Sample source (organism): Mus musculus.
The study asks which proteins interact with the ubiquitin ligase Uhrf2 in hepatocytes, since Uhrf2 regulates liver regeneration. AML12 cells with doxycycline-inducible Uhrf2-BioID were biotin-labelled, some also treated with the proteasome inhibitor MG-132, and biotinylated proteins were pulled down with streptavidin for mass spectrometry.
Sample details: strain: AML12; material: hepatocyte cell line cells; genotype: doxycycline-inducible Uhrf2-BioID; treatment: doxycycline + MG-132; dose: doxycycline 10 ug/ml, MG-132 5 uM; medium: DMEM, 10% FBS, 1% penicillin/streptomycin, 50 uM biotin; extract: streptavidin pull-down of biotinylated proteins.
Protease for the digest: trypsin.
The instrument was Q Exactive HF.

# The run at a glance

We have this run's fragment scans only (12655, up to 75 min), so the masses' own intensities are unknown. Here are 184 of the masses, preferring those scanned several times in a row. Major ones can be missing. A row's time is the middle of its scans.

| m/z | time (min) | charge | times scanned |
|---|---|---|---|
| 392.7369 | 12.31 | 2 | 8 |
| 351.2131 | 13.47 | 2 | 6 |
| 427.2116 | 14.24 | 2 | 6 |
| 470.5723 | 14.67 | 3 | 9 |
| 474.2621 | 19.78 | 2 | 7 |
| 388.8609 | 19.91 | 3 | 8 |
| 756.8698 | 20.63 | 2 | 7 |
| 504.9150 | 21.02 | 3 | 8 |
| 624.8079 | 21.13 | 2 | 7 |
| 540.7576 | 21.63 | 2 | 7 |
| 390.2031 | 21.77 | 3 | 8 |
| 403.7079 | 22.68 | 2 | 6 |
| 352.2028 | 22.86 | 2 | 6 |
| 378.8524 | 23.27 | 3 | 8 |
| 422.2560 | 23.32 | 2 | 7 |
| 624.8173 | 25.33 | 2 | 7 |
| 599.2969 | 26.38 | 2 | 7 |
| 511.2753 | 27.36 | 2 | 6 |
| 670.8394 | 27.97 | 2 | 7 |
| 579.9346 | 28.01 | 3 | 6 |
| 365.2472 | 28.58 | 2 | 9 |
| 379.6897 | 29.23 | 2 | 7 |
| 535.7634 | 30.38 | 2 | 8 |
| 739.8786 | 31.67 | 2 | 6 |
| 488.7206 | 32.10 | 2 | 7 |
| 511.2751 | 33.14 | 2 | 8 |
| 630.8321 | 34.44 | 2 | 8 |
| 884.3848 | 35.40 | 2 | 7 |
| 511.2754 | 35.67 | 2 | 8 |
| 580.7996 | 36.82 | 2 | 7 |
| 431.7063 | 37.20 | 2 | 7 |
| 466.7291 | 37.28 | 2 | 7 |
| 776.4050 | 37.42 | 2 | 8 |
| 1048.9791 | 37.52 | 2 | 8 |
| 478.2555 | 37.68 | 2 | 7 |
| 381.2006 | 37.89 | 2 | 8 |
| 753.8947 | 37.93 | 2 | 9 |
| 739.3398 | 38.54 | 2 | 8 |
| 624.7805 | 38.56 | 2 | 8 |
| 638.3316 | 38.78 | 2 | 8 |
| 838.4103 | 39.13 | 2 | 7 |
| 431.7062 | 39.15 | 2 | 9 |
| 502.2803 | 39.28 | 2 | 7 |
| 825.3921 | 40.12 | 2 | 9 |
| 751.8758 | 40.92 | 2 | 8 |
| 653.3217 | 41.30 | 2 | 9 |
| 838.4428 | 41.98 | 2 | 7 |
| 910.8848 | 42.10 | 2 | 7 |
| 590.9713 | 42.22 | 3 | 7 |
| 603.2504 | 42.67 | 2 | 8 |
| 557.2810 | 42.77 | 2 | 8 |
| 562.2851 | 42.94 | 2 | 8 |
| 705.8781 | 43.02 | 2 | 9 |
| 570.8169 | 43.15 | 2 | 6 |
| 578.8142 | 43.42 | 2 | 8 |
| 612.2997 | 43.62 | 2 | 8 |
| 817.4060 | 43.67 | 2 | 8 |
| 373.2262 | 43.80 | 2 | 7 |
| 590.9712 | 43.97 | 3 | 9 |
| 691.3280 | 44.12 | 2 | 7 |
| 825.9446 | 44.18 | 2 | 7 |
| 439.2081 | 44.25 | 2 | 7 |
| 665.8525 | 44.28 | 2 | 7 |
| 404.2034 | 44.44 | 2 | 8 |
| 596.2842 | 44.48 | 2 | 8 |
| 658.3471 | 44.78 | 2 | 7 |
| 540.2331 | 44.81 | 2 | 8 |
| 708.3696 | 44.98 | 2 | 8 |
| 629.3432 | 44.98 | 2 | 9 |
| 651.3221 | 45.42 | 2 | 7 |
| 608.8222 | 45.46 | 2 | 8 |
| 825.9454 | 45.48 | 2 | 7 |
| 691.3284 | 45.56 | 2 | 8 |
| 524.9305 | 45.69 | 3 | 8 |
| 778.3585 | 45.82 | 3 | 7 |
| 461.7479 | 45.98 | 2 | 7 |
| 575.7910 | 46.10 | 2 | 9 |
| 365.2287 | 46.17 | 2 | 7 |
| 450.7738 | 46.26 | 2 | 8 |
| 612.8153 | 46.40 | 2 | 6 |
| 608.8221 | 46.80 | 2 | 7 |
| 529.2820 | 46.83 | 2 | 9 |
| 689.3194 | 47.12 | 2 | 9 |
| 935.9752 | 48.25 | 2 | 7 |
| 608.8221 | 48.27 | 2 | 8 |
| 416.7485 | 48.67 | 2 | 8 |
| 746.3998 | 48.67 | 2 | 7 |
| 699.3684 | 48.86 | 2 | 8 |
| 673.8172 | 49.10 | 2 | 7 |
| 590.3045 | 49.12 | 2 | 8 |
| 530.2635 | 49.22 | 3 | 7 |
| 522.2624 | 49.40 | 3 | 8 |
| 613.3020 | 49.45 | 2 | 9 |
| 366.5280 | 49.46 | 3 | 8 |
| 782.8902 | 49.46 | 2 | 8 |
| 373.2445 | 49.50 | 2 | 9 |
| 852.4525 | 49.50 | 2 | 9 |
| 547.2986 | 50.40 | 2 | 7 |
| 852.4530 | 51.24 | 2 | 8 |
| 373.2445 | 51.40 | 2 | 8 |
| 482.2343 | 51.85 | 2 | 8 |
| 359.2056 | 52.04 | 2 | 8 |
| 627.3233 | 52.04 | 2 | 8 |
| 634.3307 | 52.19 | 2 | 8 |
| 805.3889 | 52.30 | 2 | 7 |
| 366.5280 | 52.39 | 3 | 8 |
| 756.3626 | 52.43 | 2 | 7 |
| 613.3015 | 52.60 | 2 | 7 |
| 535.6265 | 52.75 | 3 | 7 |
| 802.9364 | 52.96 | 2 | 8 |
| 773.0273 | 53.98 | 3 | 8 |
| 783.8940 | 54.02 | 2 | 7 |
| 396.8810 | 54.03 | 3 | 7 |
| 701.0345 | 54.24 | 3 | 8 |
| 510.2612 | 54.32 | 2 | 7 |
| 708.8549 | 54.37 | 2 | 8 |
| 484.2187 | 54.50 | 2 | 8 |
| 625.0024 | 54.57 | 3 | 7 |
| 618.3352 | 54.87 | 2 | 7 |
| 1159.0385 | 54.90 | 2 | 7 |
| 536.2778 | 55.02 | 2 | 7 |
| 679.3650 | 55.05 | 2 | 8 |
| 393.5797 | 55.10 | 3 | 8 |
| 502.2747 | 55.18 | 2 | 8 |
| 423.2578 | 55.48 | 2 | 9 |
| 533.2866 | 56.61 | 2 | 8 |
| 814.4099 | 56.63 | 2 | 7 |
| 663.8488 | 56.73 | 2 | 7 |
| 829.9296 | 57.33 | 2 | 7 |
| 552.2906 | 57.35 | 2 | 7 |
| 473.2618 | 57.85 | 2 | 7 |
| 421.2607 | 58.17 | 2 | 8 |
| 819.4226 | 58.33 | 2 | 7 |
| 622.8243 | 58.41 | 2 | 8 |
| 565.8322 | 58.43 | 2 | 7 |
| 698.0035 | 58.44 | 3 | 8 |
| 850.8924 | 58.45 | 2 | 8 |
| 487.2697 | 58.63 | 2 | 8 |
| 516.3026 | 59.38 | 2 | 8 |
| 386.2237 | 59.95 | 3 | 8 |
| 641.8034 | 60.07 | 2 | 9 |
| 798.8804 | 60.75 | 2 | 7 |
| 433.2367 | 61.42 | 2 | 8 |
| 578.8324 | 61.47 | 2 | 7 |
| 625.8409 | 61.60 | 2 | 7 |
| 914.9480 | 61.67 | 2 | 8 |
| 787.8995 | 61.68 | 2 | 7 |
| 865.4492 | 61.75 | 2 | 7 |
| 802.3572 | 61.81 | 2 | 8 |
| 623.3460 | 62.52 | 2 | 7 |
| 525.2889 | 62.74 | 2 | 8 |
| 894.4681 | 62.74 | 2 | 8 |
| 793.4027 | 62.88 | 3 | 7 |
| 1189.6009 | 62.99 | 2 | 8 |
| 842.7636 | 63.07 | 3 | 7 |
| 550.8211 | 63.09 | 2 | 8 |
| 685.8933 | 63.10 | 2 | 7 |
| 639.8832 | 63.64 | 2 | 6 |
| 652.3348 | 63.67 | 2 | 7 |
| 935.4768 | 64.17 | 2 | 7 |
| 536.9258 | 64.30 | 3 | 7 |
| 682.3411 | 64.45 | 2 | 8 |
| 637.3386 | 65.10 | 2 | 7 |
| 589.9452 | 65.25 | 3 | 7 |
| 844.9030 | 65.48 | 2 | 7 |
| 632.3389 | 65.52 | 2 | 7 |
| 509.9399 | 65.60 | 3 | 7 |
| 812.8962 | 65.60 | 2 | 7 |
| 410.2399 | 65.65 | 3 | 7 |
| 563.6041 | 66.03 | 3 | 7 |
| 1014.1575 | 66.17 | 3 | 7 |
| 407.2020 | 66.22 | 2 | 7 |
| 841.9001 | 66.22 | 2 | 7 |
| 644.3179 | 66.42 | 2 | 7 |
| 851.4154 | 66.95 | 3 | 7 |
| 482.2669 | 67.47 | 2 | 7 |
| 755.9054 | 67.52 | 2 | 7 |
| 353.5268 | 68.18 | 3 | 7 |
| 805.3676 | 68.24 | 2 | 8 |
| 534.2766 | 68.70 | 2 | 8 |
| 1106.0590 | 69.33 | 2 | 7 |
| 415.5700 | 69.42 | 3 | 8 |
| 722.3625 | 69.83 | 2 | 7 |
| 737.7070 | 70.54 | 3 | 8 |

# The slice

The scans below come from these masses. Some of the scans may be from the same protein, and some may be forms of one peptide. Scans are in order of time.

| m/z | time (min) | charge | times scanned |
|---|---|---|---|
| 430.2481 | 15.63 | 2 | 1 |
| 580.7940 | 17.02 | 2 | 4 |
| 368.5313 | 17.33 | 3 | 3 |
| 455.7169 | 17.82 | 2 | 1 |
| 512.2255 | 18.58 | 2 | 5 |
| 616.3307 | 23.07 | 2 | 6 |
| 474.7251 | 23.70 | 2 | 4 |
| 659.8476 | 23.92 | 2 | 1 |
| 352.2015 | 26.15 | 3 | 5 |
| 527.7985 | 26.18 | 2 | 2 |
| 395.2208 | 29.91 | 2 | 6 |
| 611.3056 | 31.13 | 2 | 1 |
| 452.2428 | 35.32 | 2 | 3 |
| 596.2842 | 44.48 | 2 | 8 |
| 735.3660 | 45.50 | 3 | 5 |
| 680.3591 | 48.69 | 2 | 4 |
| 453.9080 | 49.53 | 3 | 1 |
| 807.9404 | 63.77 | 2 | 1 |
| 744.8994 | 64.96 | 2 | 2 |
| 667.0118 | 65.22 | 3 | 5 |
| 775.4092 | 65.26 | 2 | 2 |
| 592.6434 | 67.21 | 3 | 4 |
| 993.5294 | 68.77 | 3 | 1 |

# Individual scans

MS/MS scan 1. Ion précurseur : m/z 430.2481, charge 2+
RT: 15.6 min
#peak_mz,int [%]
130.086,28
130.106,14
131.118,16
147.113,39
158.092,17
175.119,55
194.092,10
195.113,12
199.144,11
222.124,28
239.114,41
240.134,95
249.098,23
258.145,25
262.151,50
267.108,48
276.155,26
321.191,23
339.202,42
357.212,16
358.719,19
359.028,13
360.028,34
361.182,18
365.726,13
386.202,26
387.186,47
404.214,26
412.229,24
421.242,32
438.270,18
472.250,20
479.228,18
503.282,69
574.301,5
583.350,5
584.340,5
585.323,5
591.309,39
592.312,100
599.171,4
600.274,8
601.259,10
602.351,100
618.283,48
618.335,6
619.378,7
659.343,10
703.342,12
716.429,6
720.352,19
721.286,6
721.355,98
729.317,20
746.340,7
Proposed sequence: EKVVQEK (confident, 99%)
From: Nuclear mitotic apparatus protein 1 (Numa1, E9Q7G0)
Marked peaks:
  130.086 y1-NH3
  147.113 y1
  199.144 VV internal
  240.134 b2-H2O
  258.145 b2
  276.155 y2
  339.202 b3-H2O
  357.212 b3
  365.726 y6 2+
  386.202 y3-H2O
  387.186 y3-NH3
  404.214 y3
  421.242 p-H2O 2+
  438.270 b4-H2O
  503.282 y4
  584.340 b5
  585.323 y5-NH3
  602.351 y5

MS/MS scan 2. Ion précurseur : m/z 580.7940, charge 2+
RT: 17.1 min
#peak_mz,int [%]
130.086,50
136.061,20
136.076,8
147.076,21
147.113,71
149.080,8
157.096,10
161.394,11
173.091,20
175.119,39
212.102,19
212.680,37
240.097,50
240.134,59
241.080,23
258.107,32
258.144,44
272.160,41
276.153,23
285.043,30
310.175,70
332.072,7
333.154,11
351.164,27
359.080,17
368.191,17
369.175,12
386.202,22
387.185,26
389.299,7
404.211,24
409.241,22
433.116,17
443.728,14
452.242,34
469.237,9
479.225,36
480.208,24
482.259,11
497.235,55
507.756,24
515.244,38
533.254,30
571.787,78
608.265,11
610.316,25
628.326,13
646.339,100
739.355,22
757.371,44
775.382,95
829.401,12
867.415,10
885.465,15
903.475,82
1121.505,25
Proposed sequence: EQKELEQEK (confident, 99%)
From: Nuclear mitotic apparatus protein 1 (Numa1, E9Q7G0)
Marked peaks:
  130.086 y1-NH3
  147.113 y1
  240.097 b2-H2O
  241.080 b2-NH3
  258.107 b2
  258.144 y2-H2O
  276.153 y2
  368.191 b3-H2O
  369.175 b3-NH3
  386.202 b3
  387.185 y3-NH3
  404.211 y3
  443.728 y7-NH3 2+
  452.242 y7 2+
  497.235 b4-H2O
  507.756 y8-NH3 2+
  515.244 b4
  533.254 y4
  571.787 p-H2O 2+
  610.316 b5-H2O
  628.326 b5
  646.339 y5
  739.355 b6-H2O
  757.371 b6
  775.382 y6
  867.415 b7-H2O
  885.465 y7-H2O
  903.475 y7

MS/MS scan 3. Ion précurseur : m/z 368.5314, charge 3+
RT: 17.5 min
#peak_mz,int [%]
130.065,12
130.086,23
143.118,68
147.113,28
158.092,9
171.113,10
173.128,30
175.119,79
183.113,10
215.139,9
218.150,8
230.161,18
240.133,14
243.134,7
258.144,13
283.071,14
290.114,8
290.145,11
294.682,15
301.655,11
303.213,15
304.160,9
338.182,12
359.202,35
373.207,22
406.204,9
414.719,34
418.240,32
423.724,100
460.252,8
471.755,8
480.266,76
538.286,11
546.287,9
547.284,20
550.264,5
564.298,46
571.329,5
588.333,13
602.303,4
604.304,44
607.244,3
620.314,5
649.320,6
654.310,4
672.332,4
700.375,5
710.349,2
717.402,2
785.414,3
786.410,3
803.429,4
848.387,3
Proposed sequence: GSLEEEKRR (confident, 98%)
From: Nuclear mitotic apparatus protein 1 (Numa1, E9Q7G0)
Marked peaks:
  158.092 y1-NH3
  175.119 y1
  215.139 LE-CO internal
  230.161 y3 2+
  240.133 b3-H2O
  243.134 LE internal
  258.144 b3
  294.682 y4 2+
  359.202 y5 2+
  414.719 y6-H2O 2+
  423.724 y6 2+
  471.755 y7-NH3 2+
  480.266 y7 2+
  571.329 y4-NH3
  700.375 y5-NH3
  717.402 y5

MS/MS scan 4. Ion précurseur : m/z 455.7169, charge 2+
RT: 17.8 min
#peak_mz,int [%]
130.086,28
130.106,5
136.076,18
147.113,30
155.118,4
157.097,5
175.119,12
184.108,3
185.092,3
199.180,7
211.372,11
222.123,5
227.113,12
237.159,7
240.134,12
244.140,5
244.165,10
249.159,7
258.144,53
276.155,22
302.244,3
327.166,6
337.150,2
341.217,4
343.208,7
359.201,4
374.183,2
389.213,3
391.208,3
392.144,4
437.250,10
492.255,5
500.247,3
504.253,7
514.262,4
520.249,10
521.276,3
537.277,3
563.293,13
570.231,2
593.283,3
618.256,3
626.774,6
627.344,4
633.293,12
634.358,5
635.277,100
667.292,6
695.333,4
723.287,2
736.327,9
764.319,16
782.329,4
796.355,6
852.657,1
Proposed sequence: SRFEDEK (confident, 99%)
From: Nuclear mitotic apparatus protein 1 (Numa1, E9Q7G0)
Marked peaks:
  130.086 y1-NH3
  147.113 y1
  227.113 b2-NH3
  244.140 b2
  258.144 y2-H2O
  276.155 y2
  374.183 b3-NH3
  391.208 b3
  392.144 FED internal
  492.255 a4
  520.249 b4
  618.256 b5-NH3
  635.277 b5
  667.292 y5
  736.327 a6
  764.319 b6

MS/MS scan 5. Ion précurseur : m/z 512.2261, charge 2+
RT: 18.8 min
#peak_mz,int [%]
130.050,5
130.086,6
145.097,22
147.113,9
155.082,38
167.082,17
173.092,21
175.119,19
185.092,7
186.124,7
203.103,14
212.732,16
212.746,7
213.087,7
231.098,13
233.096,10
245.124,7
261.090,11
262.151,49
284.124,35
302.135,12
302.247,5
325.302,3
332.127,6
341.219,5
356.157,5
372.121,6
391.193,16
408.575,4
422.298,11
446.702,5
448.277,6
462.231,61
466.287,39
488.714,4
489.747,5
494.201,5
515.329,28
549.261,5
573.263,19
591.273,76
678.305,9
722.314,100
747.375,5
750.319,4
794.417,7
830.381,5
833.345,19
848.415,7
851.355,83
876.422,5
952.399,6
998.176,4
Proposed sequence: ATEMEAESR (confident, 99%)
From: Nuclear mitotic apparatus protein 1 (Numa1, E9Q7G0)
Marked peaks:
  145.097 a2
  155.082 b2-H2O
  173.092 b2
  175.119 y1
  203.103 TE-CO internal
  213.087 TE-H2O internal
  231.098 TE internal
  233.096 EM-CO internal
  245.124 y2-NH3
  261.090 EM internal
  262.151 y2
  284.124 b3-H2O
  302.135 b3
  332.127 MEA internal
  391.193 y3
  462.231 y4
  573.263 y5-H2O
  591.273 y5
  722.314 y6
  833.345 y7-H2O
  851.355 y7
  952.399 y8

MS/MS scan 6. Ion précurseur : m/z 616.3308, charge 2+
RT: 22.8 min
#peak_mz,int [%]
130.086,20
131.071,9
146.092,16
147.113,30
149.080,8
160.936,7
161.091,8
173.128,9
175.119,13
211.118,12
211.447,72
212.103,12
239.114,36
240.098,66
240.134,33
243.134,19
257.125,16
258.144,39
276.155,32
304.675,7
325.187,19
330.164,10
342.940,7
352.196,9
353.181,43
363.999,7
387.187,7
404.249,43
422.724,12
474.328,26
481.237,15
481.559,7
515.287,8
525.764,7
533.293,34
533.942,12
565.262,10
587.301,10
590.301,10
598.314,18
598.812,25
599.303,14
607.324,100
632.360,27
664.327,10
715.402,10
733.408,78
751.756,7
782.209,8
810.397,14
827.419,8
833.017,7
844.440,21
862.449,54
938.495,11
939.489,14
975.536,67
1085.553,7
Proposed sequence: QQLETVEKEK (confident, 99%)
From: Nuclear mitotic apparatus protein 1 (Numa1, E9Q7G0)
Marked peaks:
  130.086 y1-NH3
  147.113 y1
  239.114 b2-H2O
  240.098 b2-NH3
  243.134 LE internal
  257.125 b2
  258.144 y2-H2O
  276.155 y2
  330.164 ETV internal
  352.196 b3-H2O
  353.181 b3-NH3
  387.187 EKE internal
  404.249 y3
  422.724 y7-H2O 2+
  481.237 b4-H2O
  515.287 y4-H2O
  533.293 y4
  607.324 p-H2O 2+
  632.360 y5
  715.402 y6-H2O
  733.408 y6
  810.397 b7-H2O
  844.440 y7-H2O
  862.449 y7
  938.495 b8-H2O
  975.536 y8
  1085.553 b9

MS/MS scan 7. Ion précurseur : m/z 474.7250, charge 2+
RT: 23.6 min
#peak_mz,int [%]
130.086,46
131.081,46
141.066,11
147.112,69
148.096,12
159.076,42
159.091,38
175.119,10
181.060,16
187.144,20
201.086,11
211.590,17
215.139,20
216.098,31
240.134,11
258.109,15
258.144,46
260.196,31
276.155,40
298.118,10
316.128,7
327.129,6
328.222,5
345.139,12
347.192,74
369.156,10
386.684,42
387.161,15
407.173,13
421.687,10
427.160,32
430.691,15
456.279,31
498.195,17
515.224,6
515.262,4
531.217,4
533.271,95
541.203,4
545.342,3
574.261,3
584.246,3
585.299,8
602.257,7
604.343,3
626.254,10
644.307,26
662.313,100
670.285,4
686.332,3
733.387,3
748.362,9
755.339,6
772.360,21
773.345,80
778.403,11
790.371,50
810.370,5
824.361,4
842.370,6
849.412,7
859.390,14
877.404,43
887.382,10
Proposed sequence: ASQEWAEK (confident, 99%)
From: Nuclear mitotic apparatus protein 1 (Numa1, E9Q7G0)
Marked peaks:
  130.086 y1-NH3
  131.081 a2
  141.066 b2-H2O
  147.112 y1
  159.076 b2
  159.091 imm. W
  201.086 AE internal
  216.098 SQ internal
  258.109 QE internal
  258.144 y2-H2O
  276.155 y2
  298.118 EW-H2O internal
  316.128 EW internal
  327.129 SQE-H2O internal
  345.139 SQE internal
  347.192 y3
  386.684 y6-H2O 2+
  430.691 y7-NH3 2+
  515.224 QEWA internal
  515.262 y4-H2O
  531.217 SQEW internal
  533.271 y4
  574.261 a5
  584.246 b5-H2O
  602.257 b5
  644.307 y5-H2O
  662.313 y5
  772.360 y6-H2O
  773.345 y6-NH3
  790.371 y6
  859.390 y7-H2O
  877.404 y7

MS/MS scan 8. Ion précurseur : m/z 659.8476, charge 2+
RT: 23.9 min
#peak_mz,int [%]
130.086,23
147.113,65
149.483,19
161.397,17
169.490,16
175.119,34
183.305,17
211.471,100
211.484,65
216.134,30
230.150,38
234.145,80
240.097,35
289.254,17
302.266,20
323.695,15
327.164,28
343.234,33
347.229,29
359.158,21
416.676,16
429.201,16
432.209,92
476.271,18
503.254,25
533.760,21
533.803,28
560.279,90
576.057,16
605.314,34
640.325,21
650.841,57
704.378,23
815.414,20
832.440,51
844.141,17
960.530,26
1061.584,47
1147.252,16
Proposed sequence: EQTKQVEELSK (confident, 99%)
From: a variant or close relative of Nuclear mitotic apparatus protein 1 (Numa1, E9Q7G0)
Marked peaks:
  130.086 y1-NH3
  147.113 y1
  216.134 y2-H2O
  230.150 TK internal
  234.145 y2
  240.097 b2-H2O
  347.229 y3
  359.158 b3
  476.271 y4
  605.314 y5
  650.841 p-H2O 2+
  704.378 y6
  815.414 y7-NH3
  832.440 y7
  960.530 y8
  1061.584 y9

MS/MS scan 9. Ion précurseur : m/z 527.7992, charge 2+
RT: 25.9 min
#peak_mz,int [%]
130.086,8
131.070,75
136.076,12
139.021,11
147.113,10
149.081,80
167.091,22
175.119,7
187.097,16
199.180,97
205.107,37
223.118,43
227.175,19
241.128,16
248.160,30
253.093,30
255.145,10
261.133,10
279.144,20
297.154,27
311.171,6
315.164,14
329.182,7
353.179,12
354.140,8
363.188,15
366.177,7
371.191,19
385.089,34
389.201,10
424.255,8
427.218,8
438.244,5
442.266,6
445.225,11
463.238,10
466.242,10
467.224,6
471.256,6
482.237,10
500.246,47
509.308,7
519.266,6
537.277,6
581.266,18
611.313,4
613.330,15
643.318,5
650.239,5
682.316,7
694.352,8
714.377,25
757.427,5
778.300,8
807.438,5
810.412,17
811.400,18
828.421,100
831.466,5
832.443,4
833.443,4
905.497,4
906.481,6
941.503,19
Proposed sequence: IINTIHDTK (confident, 99%)
From: Nuclear mitotic apparatus protein 1 (Numa1, E9Q7G0)
Marked peaks:
  130.086 y1-NH3
  147.113 y1
  199.180 a2
  227.175 b2
  248.160 y2
  311.171 INT-H2O internal
  329.182 INT internal
  354.140 HDT internal
  363.188 y3
  366.177 IHD internal
  424.255 b4-H2O
  442.266 b4
  466.242 NTIH internal
  467.224 TIHD internal
  471.256 y8 2+
  482.237 y4-H2O
  500.246 y4
  613.330 y5
  714.377 y6
  807.438 b7
  810.412 y7-H2O
  811.400 y7-NH3
  828.421 y7
  941.503 y8

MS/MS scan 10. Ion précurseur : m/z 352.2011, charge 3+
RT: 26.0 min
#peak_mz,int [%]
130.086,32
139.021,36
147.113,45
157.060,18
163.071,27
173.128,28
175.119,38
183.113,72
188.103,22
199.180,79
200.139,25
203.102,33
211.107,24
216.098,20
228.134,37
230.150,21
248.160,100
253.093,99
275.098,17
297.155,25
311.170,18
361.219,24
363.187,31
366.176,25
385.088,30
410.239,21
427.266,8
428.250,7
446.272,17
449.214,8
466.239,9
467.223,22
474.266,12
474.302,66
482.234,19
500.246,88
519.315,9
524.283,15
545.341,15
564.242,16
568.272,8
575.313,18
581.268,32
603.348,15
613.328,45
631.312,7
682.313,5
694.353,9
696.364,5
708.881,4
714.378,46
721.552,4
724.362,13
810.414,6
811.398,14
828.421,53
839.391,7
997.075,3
Same neutral mass as scan 9, in a different charge state and at about the same time. Shared peaks include that scan's y1, y2, y3, y4, y5, y6 and y7.
Proposed sequence: IINTIHDTK (confident, 99%)
From: Nuclear mitotic apparatus protein 1 (Numa1, E9Q7G0)
Marked peaks:
  130.086 y1-NH3
  147.113 y1
  199.180 a2
  230.150 y2-H2O
  248.160 y2
  363.187 y3
  366.176 IHD internal
  466.239 NTIH internal
  467.223 TIHD internal
  482.234 y4-H2O
  500.246 y4
  613.328 y5
  696.364 y6-H2O
  714.378 y6
  810.414 y7-H2O
  811.398 y7-NH3
  828.421 y7

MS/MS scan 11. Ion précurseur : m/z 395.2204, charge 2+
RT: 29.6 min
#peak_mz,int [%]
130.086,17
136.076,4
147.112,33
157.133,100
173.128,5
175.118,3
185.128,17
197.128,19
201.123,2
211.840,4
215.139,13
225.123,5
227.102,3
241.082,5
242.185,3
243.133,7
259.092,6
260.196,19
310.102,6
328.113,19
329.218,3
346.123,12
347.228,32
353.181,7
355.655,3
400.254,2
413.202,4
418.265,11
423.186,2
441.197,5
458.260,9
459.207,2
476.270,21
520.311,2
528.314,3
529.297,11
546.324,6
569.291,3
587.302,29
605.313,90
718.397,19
Proposed sequence: ALEESLK (confident, 99%)
From: Nuclear mitotic apparatus protein 1 (Numa1, E9Q7G0) (or a close relative)
Marked peaks:
  130.086 y1-NH3
  147.112 y1
  157.133 a2
  173.128 SL-CO internal
  185.128 b2
  201.123 SL internal
  215.139 LE-CO internal
  225.123 LE-H2O internal
  241.082 EE-H2O internal
  242.185 y2-H2O
  243.133 LE internal
  259.092 EE internal
  260.196 y2
  328.113 EES-H2O internal
  329.218 y3-H2O
  346.123 EES internal
  347.228 y3
  458.260 y4-H2O
  459.207 LEES internal
  476.270 y4
  587.302 y5-H2O
  605.313 y5
  718.397 y6

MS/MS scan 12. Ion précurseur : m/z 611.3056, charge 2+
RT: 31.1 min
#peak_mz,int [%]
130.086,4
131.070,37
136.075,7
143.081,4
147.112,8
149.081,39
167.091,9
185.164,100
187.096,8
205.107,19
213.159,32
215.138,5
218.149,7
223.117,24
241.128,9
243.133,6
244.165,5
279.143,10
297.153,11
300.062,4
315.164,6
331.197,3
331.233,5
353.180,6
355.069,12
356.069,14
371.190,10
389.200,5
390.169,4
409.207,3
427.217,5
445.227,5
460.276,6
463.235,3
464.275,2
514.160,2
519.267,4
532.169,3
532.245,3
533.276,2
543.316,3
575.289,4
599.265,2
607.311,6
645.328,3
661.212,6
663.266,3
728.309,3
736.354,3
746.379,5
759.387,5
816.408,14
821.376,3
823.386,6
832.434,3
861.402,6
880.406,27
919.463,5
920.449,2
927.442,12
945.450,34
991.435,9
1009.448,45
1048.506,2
Proposed sequence: VIEGSEM[Oxidation]ELAK (confident, 99%)
From: Nuclear mitotic apparatus protein 1 (Numa1, E9Q7G0)
Marked peaks:
  130.086 y1-NH3
  147.112 y1
  185.164 a2
  213.159 b2
  218.149 y2
  331.233 y3
  390.169 M[Oxidation]EL internal
  460.276 y4
  543.316 y5-CH4SO
  607.311 y5
  736.354 y6
  759.387 y7-CH4SO
  816.408 y8-CH4SO
  823.386 y7
  880.406 y8
  945.450 y9-CH4SO
  991.435 y9-H2O
  1009.448 y9

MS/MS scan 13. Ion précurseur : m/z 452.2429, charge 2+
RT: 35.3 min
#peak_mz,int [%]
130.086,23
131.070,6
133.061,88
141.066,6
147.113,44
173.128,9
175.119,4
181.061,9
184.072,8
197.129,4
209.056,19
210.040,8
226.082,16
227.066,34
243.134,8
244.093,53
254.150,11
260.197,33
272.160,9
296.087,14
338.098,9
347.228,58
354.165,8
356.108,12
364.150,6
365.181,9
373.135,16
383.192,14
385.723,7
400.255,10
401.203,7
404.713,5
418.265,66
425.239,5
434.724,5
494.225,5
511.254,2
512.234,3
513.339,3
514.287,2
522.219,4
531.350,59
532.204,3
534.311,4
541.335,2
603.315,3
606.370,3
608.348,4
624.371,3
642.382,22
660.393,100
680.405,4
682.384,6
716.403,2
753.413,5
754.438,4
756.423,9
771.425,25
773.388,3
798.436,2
Proposed sequence: DQELASLK (confident, 99%)
From: Nuclear mitotic apparatus protein 1 (Numa1, E9Q7G0)
Marked peaks:
  130.086 y1-NH3
  147.113 y1
  226.082 b2-H2O
  227.066 b2-NH3
  243.134 EL internal
  244.093 b2
  254.150 LAS-H2O internal
  260.197 y2
  272.160 LAS internal
  347.228 y3
  356.108 b3-NH3
  373.135 b3
  385.723 y7-H2O 2+
  400.255 y4-H2O
  401.203 ELAS internal
  418.265 y4
  513.339 y5-H2O
  531.350 y5
  642.382 y6-H2O
  660.393 y6
  771.425 y7-NH3

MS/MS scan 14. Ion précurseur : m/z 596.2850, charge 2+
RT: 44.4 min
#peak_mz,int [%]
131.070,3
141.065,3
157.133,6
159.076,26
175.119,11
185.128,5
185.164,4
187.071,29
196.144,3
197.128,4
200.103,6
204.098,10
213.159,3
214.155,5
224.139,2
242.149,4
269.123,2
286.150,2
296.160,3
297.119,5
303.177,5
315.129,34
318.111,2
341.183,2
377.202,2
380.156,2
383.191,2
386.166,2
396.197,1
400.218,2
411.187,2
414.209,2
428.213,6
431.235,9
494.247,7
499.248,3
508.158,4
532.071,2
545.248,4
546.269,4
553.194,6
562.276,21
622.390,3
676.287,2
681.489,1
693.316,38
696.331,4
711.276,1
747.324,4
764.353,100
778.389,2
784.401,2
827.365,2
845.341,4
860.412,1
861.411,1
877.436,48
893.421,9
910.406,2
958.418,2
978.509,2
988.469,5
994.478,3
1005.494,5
Proposed sequence: DAQIAMMQQR (confident, 99%)
From: Nuclear mitotic apparatus protein 1 (Numa1, E9Q7G0)
Marked peaks:
  157.133 IA-CO internal
  159.076 a2
  175.119 y1
  185.128 IA internal
  187.071 b2
  200.103 AQ internal
  214.155 QI-CO internal
  242.149 QI internal
  286.150 y2-NH3
  297.119 b3-H2O
  303.177 y2
  315.129 b3
  400.218 a4
  411.187 b4-NH3
  414.209 y3-NH3
  428.213 b4
  431.235 y3
  499.248 b5
  545.248 y4-NH3
  562.276 y4
  676.287 y5-NH3
  693.316 y5
  747.324 y6-NH3
  764.353 y6
  860.412 y7-NH3
  861.411 y7-NH3 M+1
  877.436 y7
  988.469 y8-NH3
  1005.494 y8

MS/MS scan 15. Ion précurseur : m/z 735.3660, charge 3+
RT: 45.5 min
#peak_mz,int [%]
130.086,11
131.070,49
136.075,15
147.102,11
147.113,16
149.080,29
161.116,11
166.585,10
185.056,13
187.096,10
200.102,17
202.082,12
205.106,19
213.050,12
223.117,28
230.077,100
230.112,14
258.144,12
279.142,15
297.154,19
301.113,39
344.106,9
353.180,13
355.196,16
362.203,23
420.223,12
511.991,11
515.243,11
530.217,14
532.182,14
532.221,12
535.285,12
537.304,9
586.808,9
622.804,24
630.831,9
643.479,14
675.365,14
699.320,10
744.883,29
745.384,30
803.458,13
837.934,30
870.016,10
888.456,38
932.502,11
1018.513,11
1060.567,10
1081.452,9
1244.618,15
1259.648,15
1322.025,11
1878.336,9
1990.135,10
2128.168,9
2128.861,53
Proposed sequence: DNAQTSVTQAQQEKAELSQK (confident, 99%)
From: Nuclear mitotic apparatus protein 1 (Numa1, E9Q7G0)
Marked peaks:
  130.086 y1-NH3
  147.113 y1
  202.082 a2
  213.050 b2-NH3
  230.077 b2
  258.144 y2-NH3
  301.113 b3
  362.203 y3
  530.217 b5
  675.365 y6
  744.883 y13 2+
  745.384 y13 2+ M+1
  803.458 y7
  837.934 y15 2+
  888.456 y16 2+
  932.502 y8
  1060.567 y9
  1259.648 y11

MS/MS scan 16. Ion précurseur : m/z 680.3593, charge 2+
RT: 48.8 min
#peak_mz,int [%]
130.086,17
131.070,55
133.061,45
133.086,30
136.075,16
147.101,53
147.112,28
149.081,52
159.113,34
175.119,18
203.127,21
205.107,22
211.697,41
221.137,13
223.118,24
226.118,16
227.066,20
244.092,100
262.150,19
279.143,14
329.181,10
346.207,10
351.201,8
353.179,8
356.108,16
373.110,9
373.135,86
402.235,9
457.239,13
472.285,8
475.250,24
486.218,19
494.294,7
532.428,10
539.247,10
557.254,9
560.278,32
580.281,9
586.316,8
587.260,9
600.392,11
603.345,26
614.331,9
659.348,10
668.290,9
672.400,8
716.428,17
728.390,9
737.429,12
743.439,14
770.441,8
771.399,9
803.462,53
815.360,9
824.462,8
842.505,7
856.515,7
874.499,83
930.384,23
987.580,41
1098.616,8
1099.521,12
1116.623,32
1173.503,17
Compared with scan 13, this peptide measures about 456.23 Da heavier. Recurring here: that scan's b2, b3 and y1. Moved by the same mass: scan 13's y2 to 716.428 (y6 here), y3 to 803.462 (y7 here), y4 to 874.499 (y8 here), y5 to 987.580 (y9 here), y6 to 1116.623 (y10 here).
Proposed sequence: DQELASLKEQAK (confident, 99%)
From: Nuclear mitotic apparatus protein 1 (Numa1, E9Q7G0)
Marked peaks:
  130.086 y1-NH3
  147.112 y1
  227.066 b2-NH3
  244.092 b2
  329.181 y3-NH3
  346.207 y3
  356.108 b3-NH3
  373.135 b3
  402.235 y7 2+
  457.239 y4-H2O
  475.250 y4
  486.218 b4
  494.294 y9 2+
  539.247 b5-H2O
  557.254 b5
  586.316 y5-NH3
  603.345 y5
  614.331 y11-NH3 2+
  716.428 y6
  803.462 y7
  874.499 y8
  987.580 y9
  1098.616 y10-H2O
  1116.623 y10

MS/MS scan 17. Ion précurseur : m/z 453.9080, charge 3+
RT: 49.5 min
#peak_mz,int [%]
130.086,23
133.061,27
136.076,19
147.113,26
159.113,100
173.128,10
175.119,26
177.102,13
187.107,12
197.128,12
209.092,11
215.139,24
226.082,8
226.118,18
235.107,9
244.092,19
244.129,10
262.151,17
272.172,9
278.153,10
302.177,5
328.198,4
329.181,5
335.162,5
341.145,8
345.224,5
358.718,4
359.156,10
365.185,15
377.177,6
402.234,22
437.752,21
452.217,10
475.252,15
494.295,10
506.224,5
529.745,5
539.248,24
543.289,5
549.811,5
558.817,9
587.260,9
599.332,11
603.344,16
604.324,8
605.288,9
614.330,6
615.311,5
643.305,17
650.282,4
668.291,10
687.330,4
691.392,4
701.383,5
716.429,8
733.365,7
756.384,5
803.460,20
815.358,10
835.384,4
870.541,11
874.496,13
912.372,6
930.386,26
The same neutral mass as scan 16, at another charge. Shared peaks include scan 16's y1, y4, y5, y6, y7, y7 2+, y8 and y9 2+.
Proposed sequence: DQELASLKEQAK (confident, 99%)
From: Nuclear mitotic apparatus protein 1 (Numa1, E9Q7G0)
Marked peaks:
  130.086 y1-NH3
  147.113 y1
  226.082 b2-H2O
  244.092 b2
  302.177 y5 2+
  328.198 y3-H2O
  329.181 y3-NH3
  358.718 y6 2+
  402.234 y7 2+
  437.752 y8 2+
  475.252 y4
  494.295 y9 2+
  539.248 b5-H2O
  549.811 y10-H2O 2+
  558.817 y10 2+
  603.344 y5
  614.330 y11-NH3 2+
  716.429 y6
  803.460 y7
  874.496 y8
Another precursor seems to contribute: SVDKDFESSSMK, 3+, precursor 453.88. Ions: b2 187.107, y2 278.153, y3 365.185, y4 452.217, y6 668.291, y7 815.358, y8 930.386

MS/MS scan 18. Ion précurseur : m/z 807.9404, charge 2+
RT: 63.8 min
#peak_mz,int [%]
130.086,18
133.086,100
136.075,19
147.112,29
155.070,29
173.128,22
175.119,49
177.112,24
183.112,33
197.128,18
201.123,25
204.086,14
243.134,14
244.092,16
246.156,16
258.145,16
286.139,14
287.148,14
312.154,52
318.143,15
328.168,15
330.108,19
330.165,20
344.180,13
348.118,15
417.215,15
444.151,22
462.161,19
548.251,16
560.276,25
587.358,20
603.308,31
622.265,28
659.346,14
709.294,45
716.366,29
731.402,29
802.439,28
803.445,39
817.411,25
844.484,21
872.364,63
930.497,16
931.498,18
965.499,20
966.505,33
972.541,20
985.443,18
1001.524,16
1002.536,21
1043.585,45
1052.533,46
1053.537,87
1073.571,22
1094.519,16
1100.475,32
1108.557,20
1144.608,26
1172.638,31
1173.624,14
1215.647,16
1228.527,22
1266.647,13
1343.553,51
Proposed sequence: VTELEAQLKAEQQK (confident, 99%)
From: Nuclear mitotic apparatus protein 1 (Numa1, E9Q7G0)
Marked peaks:
  130.086 y1-NH3
  147.112 y1
  173.128 a2
  183.112 b2-H2O
  201.123 b2
  258.145 y2-NH3
  312.154 b3-H2O
  330.165 b3
  344.180 TEL internal
  603.308 y5
  731.402 y6
  844.484 y7
  972.541 y8
  1043.585 y9

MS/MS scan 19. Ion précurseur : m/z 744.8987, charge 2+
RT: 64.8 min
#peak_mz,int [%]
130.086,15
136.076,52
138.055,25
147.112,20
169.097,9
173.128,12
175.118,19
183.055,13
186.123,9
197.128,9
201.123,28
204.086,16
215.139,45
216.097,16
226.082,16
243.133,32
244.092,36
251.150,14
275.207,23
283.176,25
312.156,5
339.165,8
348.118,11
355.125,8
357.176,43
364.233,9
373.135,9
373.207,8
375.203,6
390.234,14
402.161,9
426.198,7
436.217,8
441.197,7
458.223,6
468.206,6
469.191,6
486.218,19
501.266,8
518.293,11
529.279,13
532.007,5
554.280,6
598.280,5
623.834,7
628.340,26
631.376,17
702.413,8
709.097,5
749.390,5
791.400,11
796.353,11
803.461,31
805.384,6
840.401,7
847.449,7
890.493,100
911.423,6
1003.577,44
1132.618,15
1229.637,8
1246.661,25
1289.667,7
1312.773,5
Proposed sequence: LENELSTALQDKK (confident, 99%)
From: Nuclear mitotic apparatus protein 1 (Numa1, E9Q7G0)
Marked peaks:
  130.086 y1-NH3
  147.112 y1
  173.128 LS-CO internal
  201.123 LS internal
  215.139 a2
  216.097 EN-CO internal
  226.082 EN-H2O internal
  243.133 b2
  244.092 EN internal
  275.207 y2
  339.165 b3-H2O
  355.125 ENE-H2O internal
  357.176 b3
  373.135 ENE internal
  373.207 y3-NH3
  390.234 y3
  458.223 a4
  468.206 b4-H2O
  469.191 b4-NH3
  486.218 b4
  501.266 y4-NH3
  518.293 y4
  623.834 y11 2+
  631.376 y5
  702.413 y6
  803.461 y7
  840.401 b8-H2O
  890.493 y8
  1003.577 y9
  1132.618 y10
  1229.637 y11-NH3
  1246.661 y11

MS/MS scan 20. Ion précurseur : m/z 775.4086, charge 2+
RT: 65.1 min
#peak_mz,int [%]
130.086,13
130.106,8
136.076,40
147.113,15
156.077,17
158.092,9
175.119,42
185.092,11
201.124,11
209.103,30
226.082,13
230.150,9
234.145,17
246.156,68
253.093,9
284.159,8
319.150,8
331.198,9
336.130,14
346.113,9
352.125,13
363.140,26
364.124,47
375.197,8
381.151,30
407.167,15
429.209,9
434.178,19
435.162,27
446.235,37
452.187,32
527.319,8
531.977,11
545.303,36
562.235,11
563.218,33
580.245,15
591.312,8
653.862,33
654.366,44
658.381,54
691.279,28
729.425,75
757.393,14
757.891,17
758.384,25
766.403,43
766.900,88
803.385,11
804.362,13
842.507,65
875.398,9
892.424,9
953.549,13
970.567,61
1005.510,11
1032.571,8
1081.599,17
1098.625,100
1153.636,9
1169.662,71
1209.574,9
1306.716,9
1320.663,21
Proposed sequence: QDHAQQLAIVAEAR (confident, 99%)
From: Nuclear mitotic apparatus protein 1 (Numa1, E9Q7G0)
Marked peaks:
  158.092 y1-NH3
  175.119 y1
  209.103 HA internal
  226.082 b2-H2O
  246.156 y2
  253.093 DH internal
  363.140 b3-H2O
  364.124 b3-NH3
  375.197 y3
  381.151 b3
  429.209 y4-NH3
  434.178 b4-H2O
  435.162 b4-NH3
  446.235 y4
  452.187 b4
  545.303 y5
  562.235 b5-H2O
  563.218 b5-NH3
  580.245 b5
  653.862 y12 2+
  654.366 y12 2+ M+1
  658.381 y6
  691.279 b6-NH3
  729.425 y7
  766.403 p-H2O 2+
  766.900 p-NH3 2+
  803.385 b7-H2O
  804.362 b7-NH3
  842.507 y8
  875.398 b8-NH3
  892.424 b8
  970.567 y9
  1005.510 b9
  1081.599 y10-NH3
  1098.625 y10
  1169.662 y11
  1306.716 y12

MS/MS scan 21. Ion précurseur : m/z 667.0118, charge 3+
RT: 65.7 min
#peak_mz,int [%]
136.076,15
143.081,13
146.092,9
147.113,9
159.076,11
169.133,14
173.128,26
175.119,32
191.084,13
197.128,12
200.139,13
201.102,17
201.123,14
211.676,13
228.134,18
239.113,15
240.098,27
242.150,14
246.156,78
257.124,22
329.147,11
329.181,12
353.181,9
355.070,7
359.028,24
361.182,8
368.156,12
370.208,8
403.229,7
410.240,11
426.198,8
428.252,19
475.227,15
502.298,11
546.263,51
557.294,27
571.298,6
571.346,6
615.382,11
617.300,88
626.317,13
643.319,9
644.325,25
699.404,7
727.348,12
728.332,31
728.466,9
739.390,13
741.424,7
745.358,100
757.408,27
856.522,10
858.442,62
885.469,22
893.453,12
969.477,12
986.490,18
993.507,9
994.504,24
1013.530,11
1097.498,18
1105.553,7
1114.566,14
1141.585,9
Proposed sequence: DAKLESLQQQLQAANDAR (confident, 99%)
From: Nuclear mitotic apparatus protein 1 (Numa1, E9Q7G0)
Marked peaks:
  143.081 AA internal
  159.076 a2
  173.128 SL-CO internal
  175.119 y1
  200.139 AK internal
  201.123 SL internal
  242.150 LQ internal
  246.156 y2
  257.124 QQ internal
  329.181 SLQ internal
  361.182 y3
  370.208 LQQ internal
  410.240 b4-H2O
  428.252 b4
  475.227 y4
  546.263 y5
  557.294 b5
  571.298 b10 2+
  617.300 y6
  626.317 b6-H2O
  644.325 b6
  727.348 y7-H2O
  728.332 y7-NH3
  745.358 y7
  757.408 b7
  858.442 y8
  885.469 b8
  969.477 y9-NH3
  1013.530 b9
  1114.566 y10
  1141.585 b10

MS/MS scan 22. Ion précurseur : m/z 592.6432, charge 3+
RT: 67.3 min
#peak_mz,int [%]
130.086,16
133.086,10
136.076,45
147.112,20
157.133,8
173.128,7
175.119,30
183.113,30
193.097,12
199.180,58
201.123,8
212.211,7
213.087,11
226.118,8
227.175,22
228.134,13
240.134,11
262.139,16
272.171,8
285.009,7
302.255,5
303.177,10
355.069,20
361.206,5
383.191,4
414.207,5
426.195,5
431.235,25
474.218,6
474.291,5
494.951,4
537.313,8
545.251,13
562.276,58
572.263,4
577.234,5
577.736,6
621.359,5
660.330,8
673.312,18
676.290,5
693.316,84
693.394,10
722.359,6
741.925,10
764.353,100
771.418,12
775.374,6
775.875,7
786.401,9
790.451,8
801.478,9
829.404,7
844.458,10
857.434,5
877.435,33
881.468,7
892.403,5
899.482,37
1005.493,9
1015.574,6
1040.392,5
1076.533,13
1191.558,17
Relative to scan 14, the neutral mass is about 584.35 Da heavier. The peaks in common include scan 14's y1, y2, y3, y4, y5, y6, y7 and y8. Shifted by that mass: that scan's b2 to 771.418 (b7 here), b3 to 899.482 (b8 here).
Proposed sequence: LLTEKDAQIAMMQQR (confident, 99%)
From: Nuclear mitotic apparatus protein 1 (Numa1, E9Q7G0)
Marked peaks:
  175.119 y1
  199.180 a2
  227.175 b2
  303.177 y2
  414.207 y3-NH3
  431.235 y3
  474.218 TEKD internal
  545.251 y4-NH3
  562.276 y4
  660.330 y11 2+
  676.290 y5-NH3
  693.316 y5
  764.353 y6
  771.418 b7
  775.374 y13 2+
  775.875 y13 2+ M+1
  877.435 y7
  881.468 b8-H2O
  899.482 b8
  1005.493 y8
  1076.533 y9
  1191.558 y10

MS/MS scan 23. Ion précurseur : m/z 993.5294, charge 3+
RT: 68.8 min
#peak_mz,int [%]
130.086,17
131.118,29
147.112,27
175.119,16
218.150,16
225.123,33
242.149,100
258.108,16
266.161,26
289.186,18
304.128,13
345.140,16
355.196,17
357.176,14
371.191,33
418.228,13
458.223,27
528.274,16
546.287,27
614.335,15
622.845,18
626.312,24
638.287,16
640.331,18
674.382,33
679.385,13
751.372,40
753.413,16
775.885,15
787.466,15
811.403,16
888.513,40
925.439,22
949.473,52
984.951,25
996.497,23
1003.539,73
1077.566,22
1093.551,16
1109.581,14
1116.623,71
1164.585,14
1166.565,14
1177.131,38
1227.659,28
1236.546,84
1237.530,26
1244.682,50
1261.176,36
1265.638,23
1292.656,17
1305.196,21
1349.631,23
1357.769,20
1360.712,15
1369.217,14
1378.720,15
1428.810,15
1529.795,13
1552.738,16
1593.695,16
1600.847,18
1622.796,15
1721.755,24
Proposed sequence: LQESPAPEKGEVLGDALQLDTLKQEAAK (confident, 99%)
From: Nuclear mitotic apparatus protein 1 (Numa1, E9Q7G0)
Marked peaks:
  130.086 y1-NH3
  147.112 y1
  218.150 y2
  225.123 b2-NH3
  242.149 b2
  258.108 QE internal
  289.186 y3
  345.140 QES internal
  355.196 PEK internal
  357.176 QLD internal
  371.191 b3
  418.228 y4
  458.223 b4
  528.274 y5-H2O
  546.287 y5
  614.335 y11-NH3 2+
  622.845 y11 2+
  626.312 b6
  640.331 PEKGEV internal
  674.382 y6
  679.385 y12 2+
  775.885 b15 2+
  787.466 y7
  811.403 b16 2+
  888.513 y8
  1003.539 y9
  1116.623 y10
  1166.565 b11
  1177.131 y22 2+
  1227.659 y11-NH3
  1244.682 y11
  1261.176 y24 2+
  1265.638 b12
  1357.769 y12
  1360.712 b13-H2O
  1369.217 y26 2+
  1378.720 b13
  1428.810 y13
  1600.847 y15

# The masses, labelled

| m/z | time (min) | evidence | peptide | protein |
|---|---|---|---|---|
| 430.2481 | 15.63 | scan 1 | EKVVQEK | Numa1 |
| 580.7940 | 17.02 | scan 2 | EQKELEQEK | Numa1 |
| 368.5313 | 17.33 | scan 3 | GSLEEEKRR | Numa1 |
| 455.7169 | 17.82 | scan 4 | SRFEDEK | Numa1 |
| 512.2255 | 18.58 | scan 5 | ATEMEAESR | Numa1 |
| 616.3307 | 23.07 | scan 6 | QQLETVEKEK | Numa1 |
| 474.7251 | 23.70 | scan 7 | ASQEWAEK | Numa1 |
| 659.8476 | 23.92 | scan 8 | EQTKQVEELSK | a variant or close relative of Numa1 |
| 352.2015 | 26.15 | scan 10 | IINTIHDTK | Numa1 |
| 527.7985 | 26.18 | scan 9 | IINTIHDTK | Numa1 |
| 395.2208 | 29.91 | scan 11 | ALEESLK | Numa1 (or a close relative) |
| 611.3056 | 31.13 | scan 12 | VIEGSEM[Oxidation]ELAK | Numa1 |
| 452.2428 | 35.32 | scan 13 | DQELASLK | Numa1 |
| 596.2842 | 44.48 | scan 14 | DAQIAMMQQR | Numa1 |
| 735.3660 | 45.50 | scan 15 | DNAQTSVTQAQQEKAELSQK | Numa1 |
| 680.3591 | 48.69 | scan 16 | DQELASLKEQAK | Numa1 |
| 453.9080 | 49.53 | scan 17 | DQELASLKEQAK | Numa1 |
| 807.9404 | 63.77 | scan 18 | VTELEAQLKAEQQK | Numa1 |
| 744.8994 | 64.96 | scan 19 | LENELSTALQDKK | Numa1 |
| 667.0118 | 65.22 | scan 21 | DAKLESLQQQLQAANDAR | Numa1 |
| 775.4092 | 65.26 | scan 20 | QDHAQQLAIVAEAR | Numa1 |
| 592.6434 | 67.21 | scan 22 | LLTEKDAQIAMMQQR | Numa1 |
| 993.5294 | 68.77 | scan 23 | LQESPAPEKGEVLGDALQLDTLKQEAAK | Numa1 |

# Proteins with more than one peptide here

- Scans 1, 2, 3, 4, 5, 6, 7, 8, 9, 10, 11, 12, 13, 14, 15, 16, 17, 18, 19, 20, 21, 22 and 23: 21 peptides of Nuclear mitotic apparatus protein 1 (Numa1, E9Q7G0) or of its close relatives.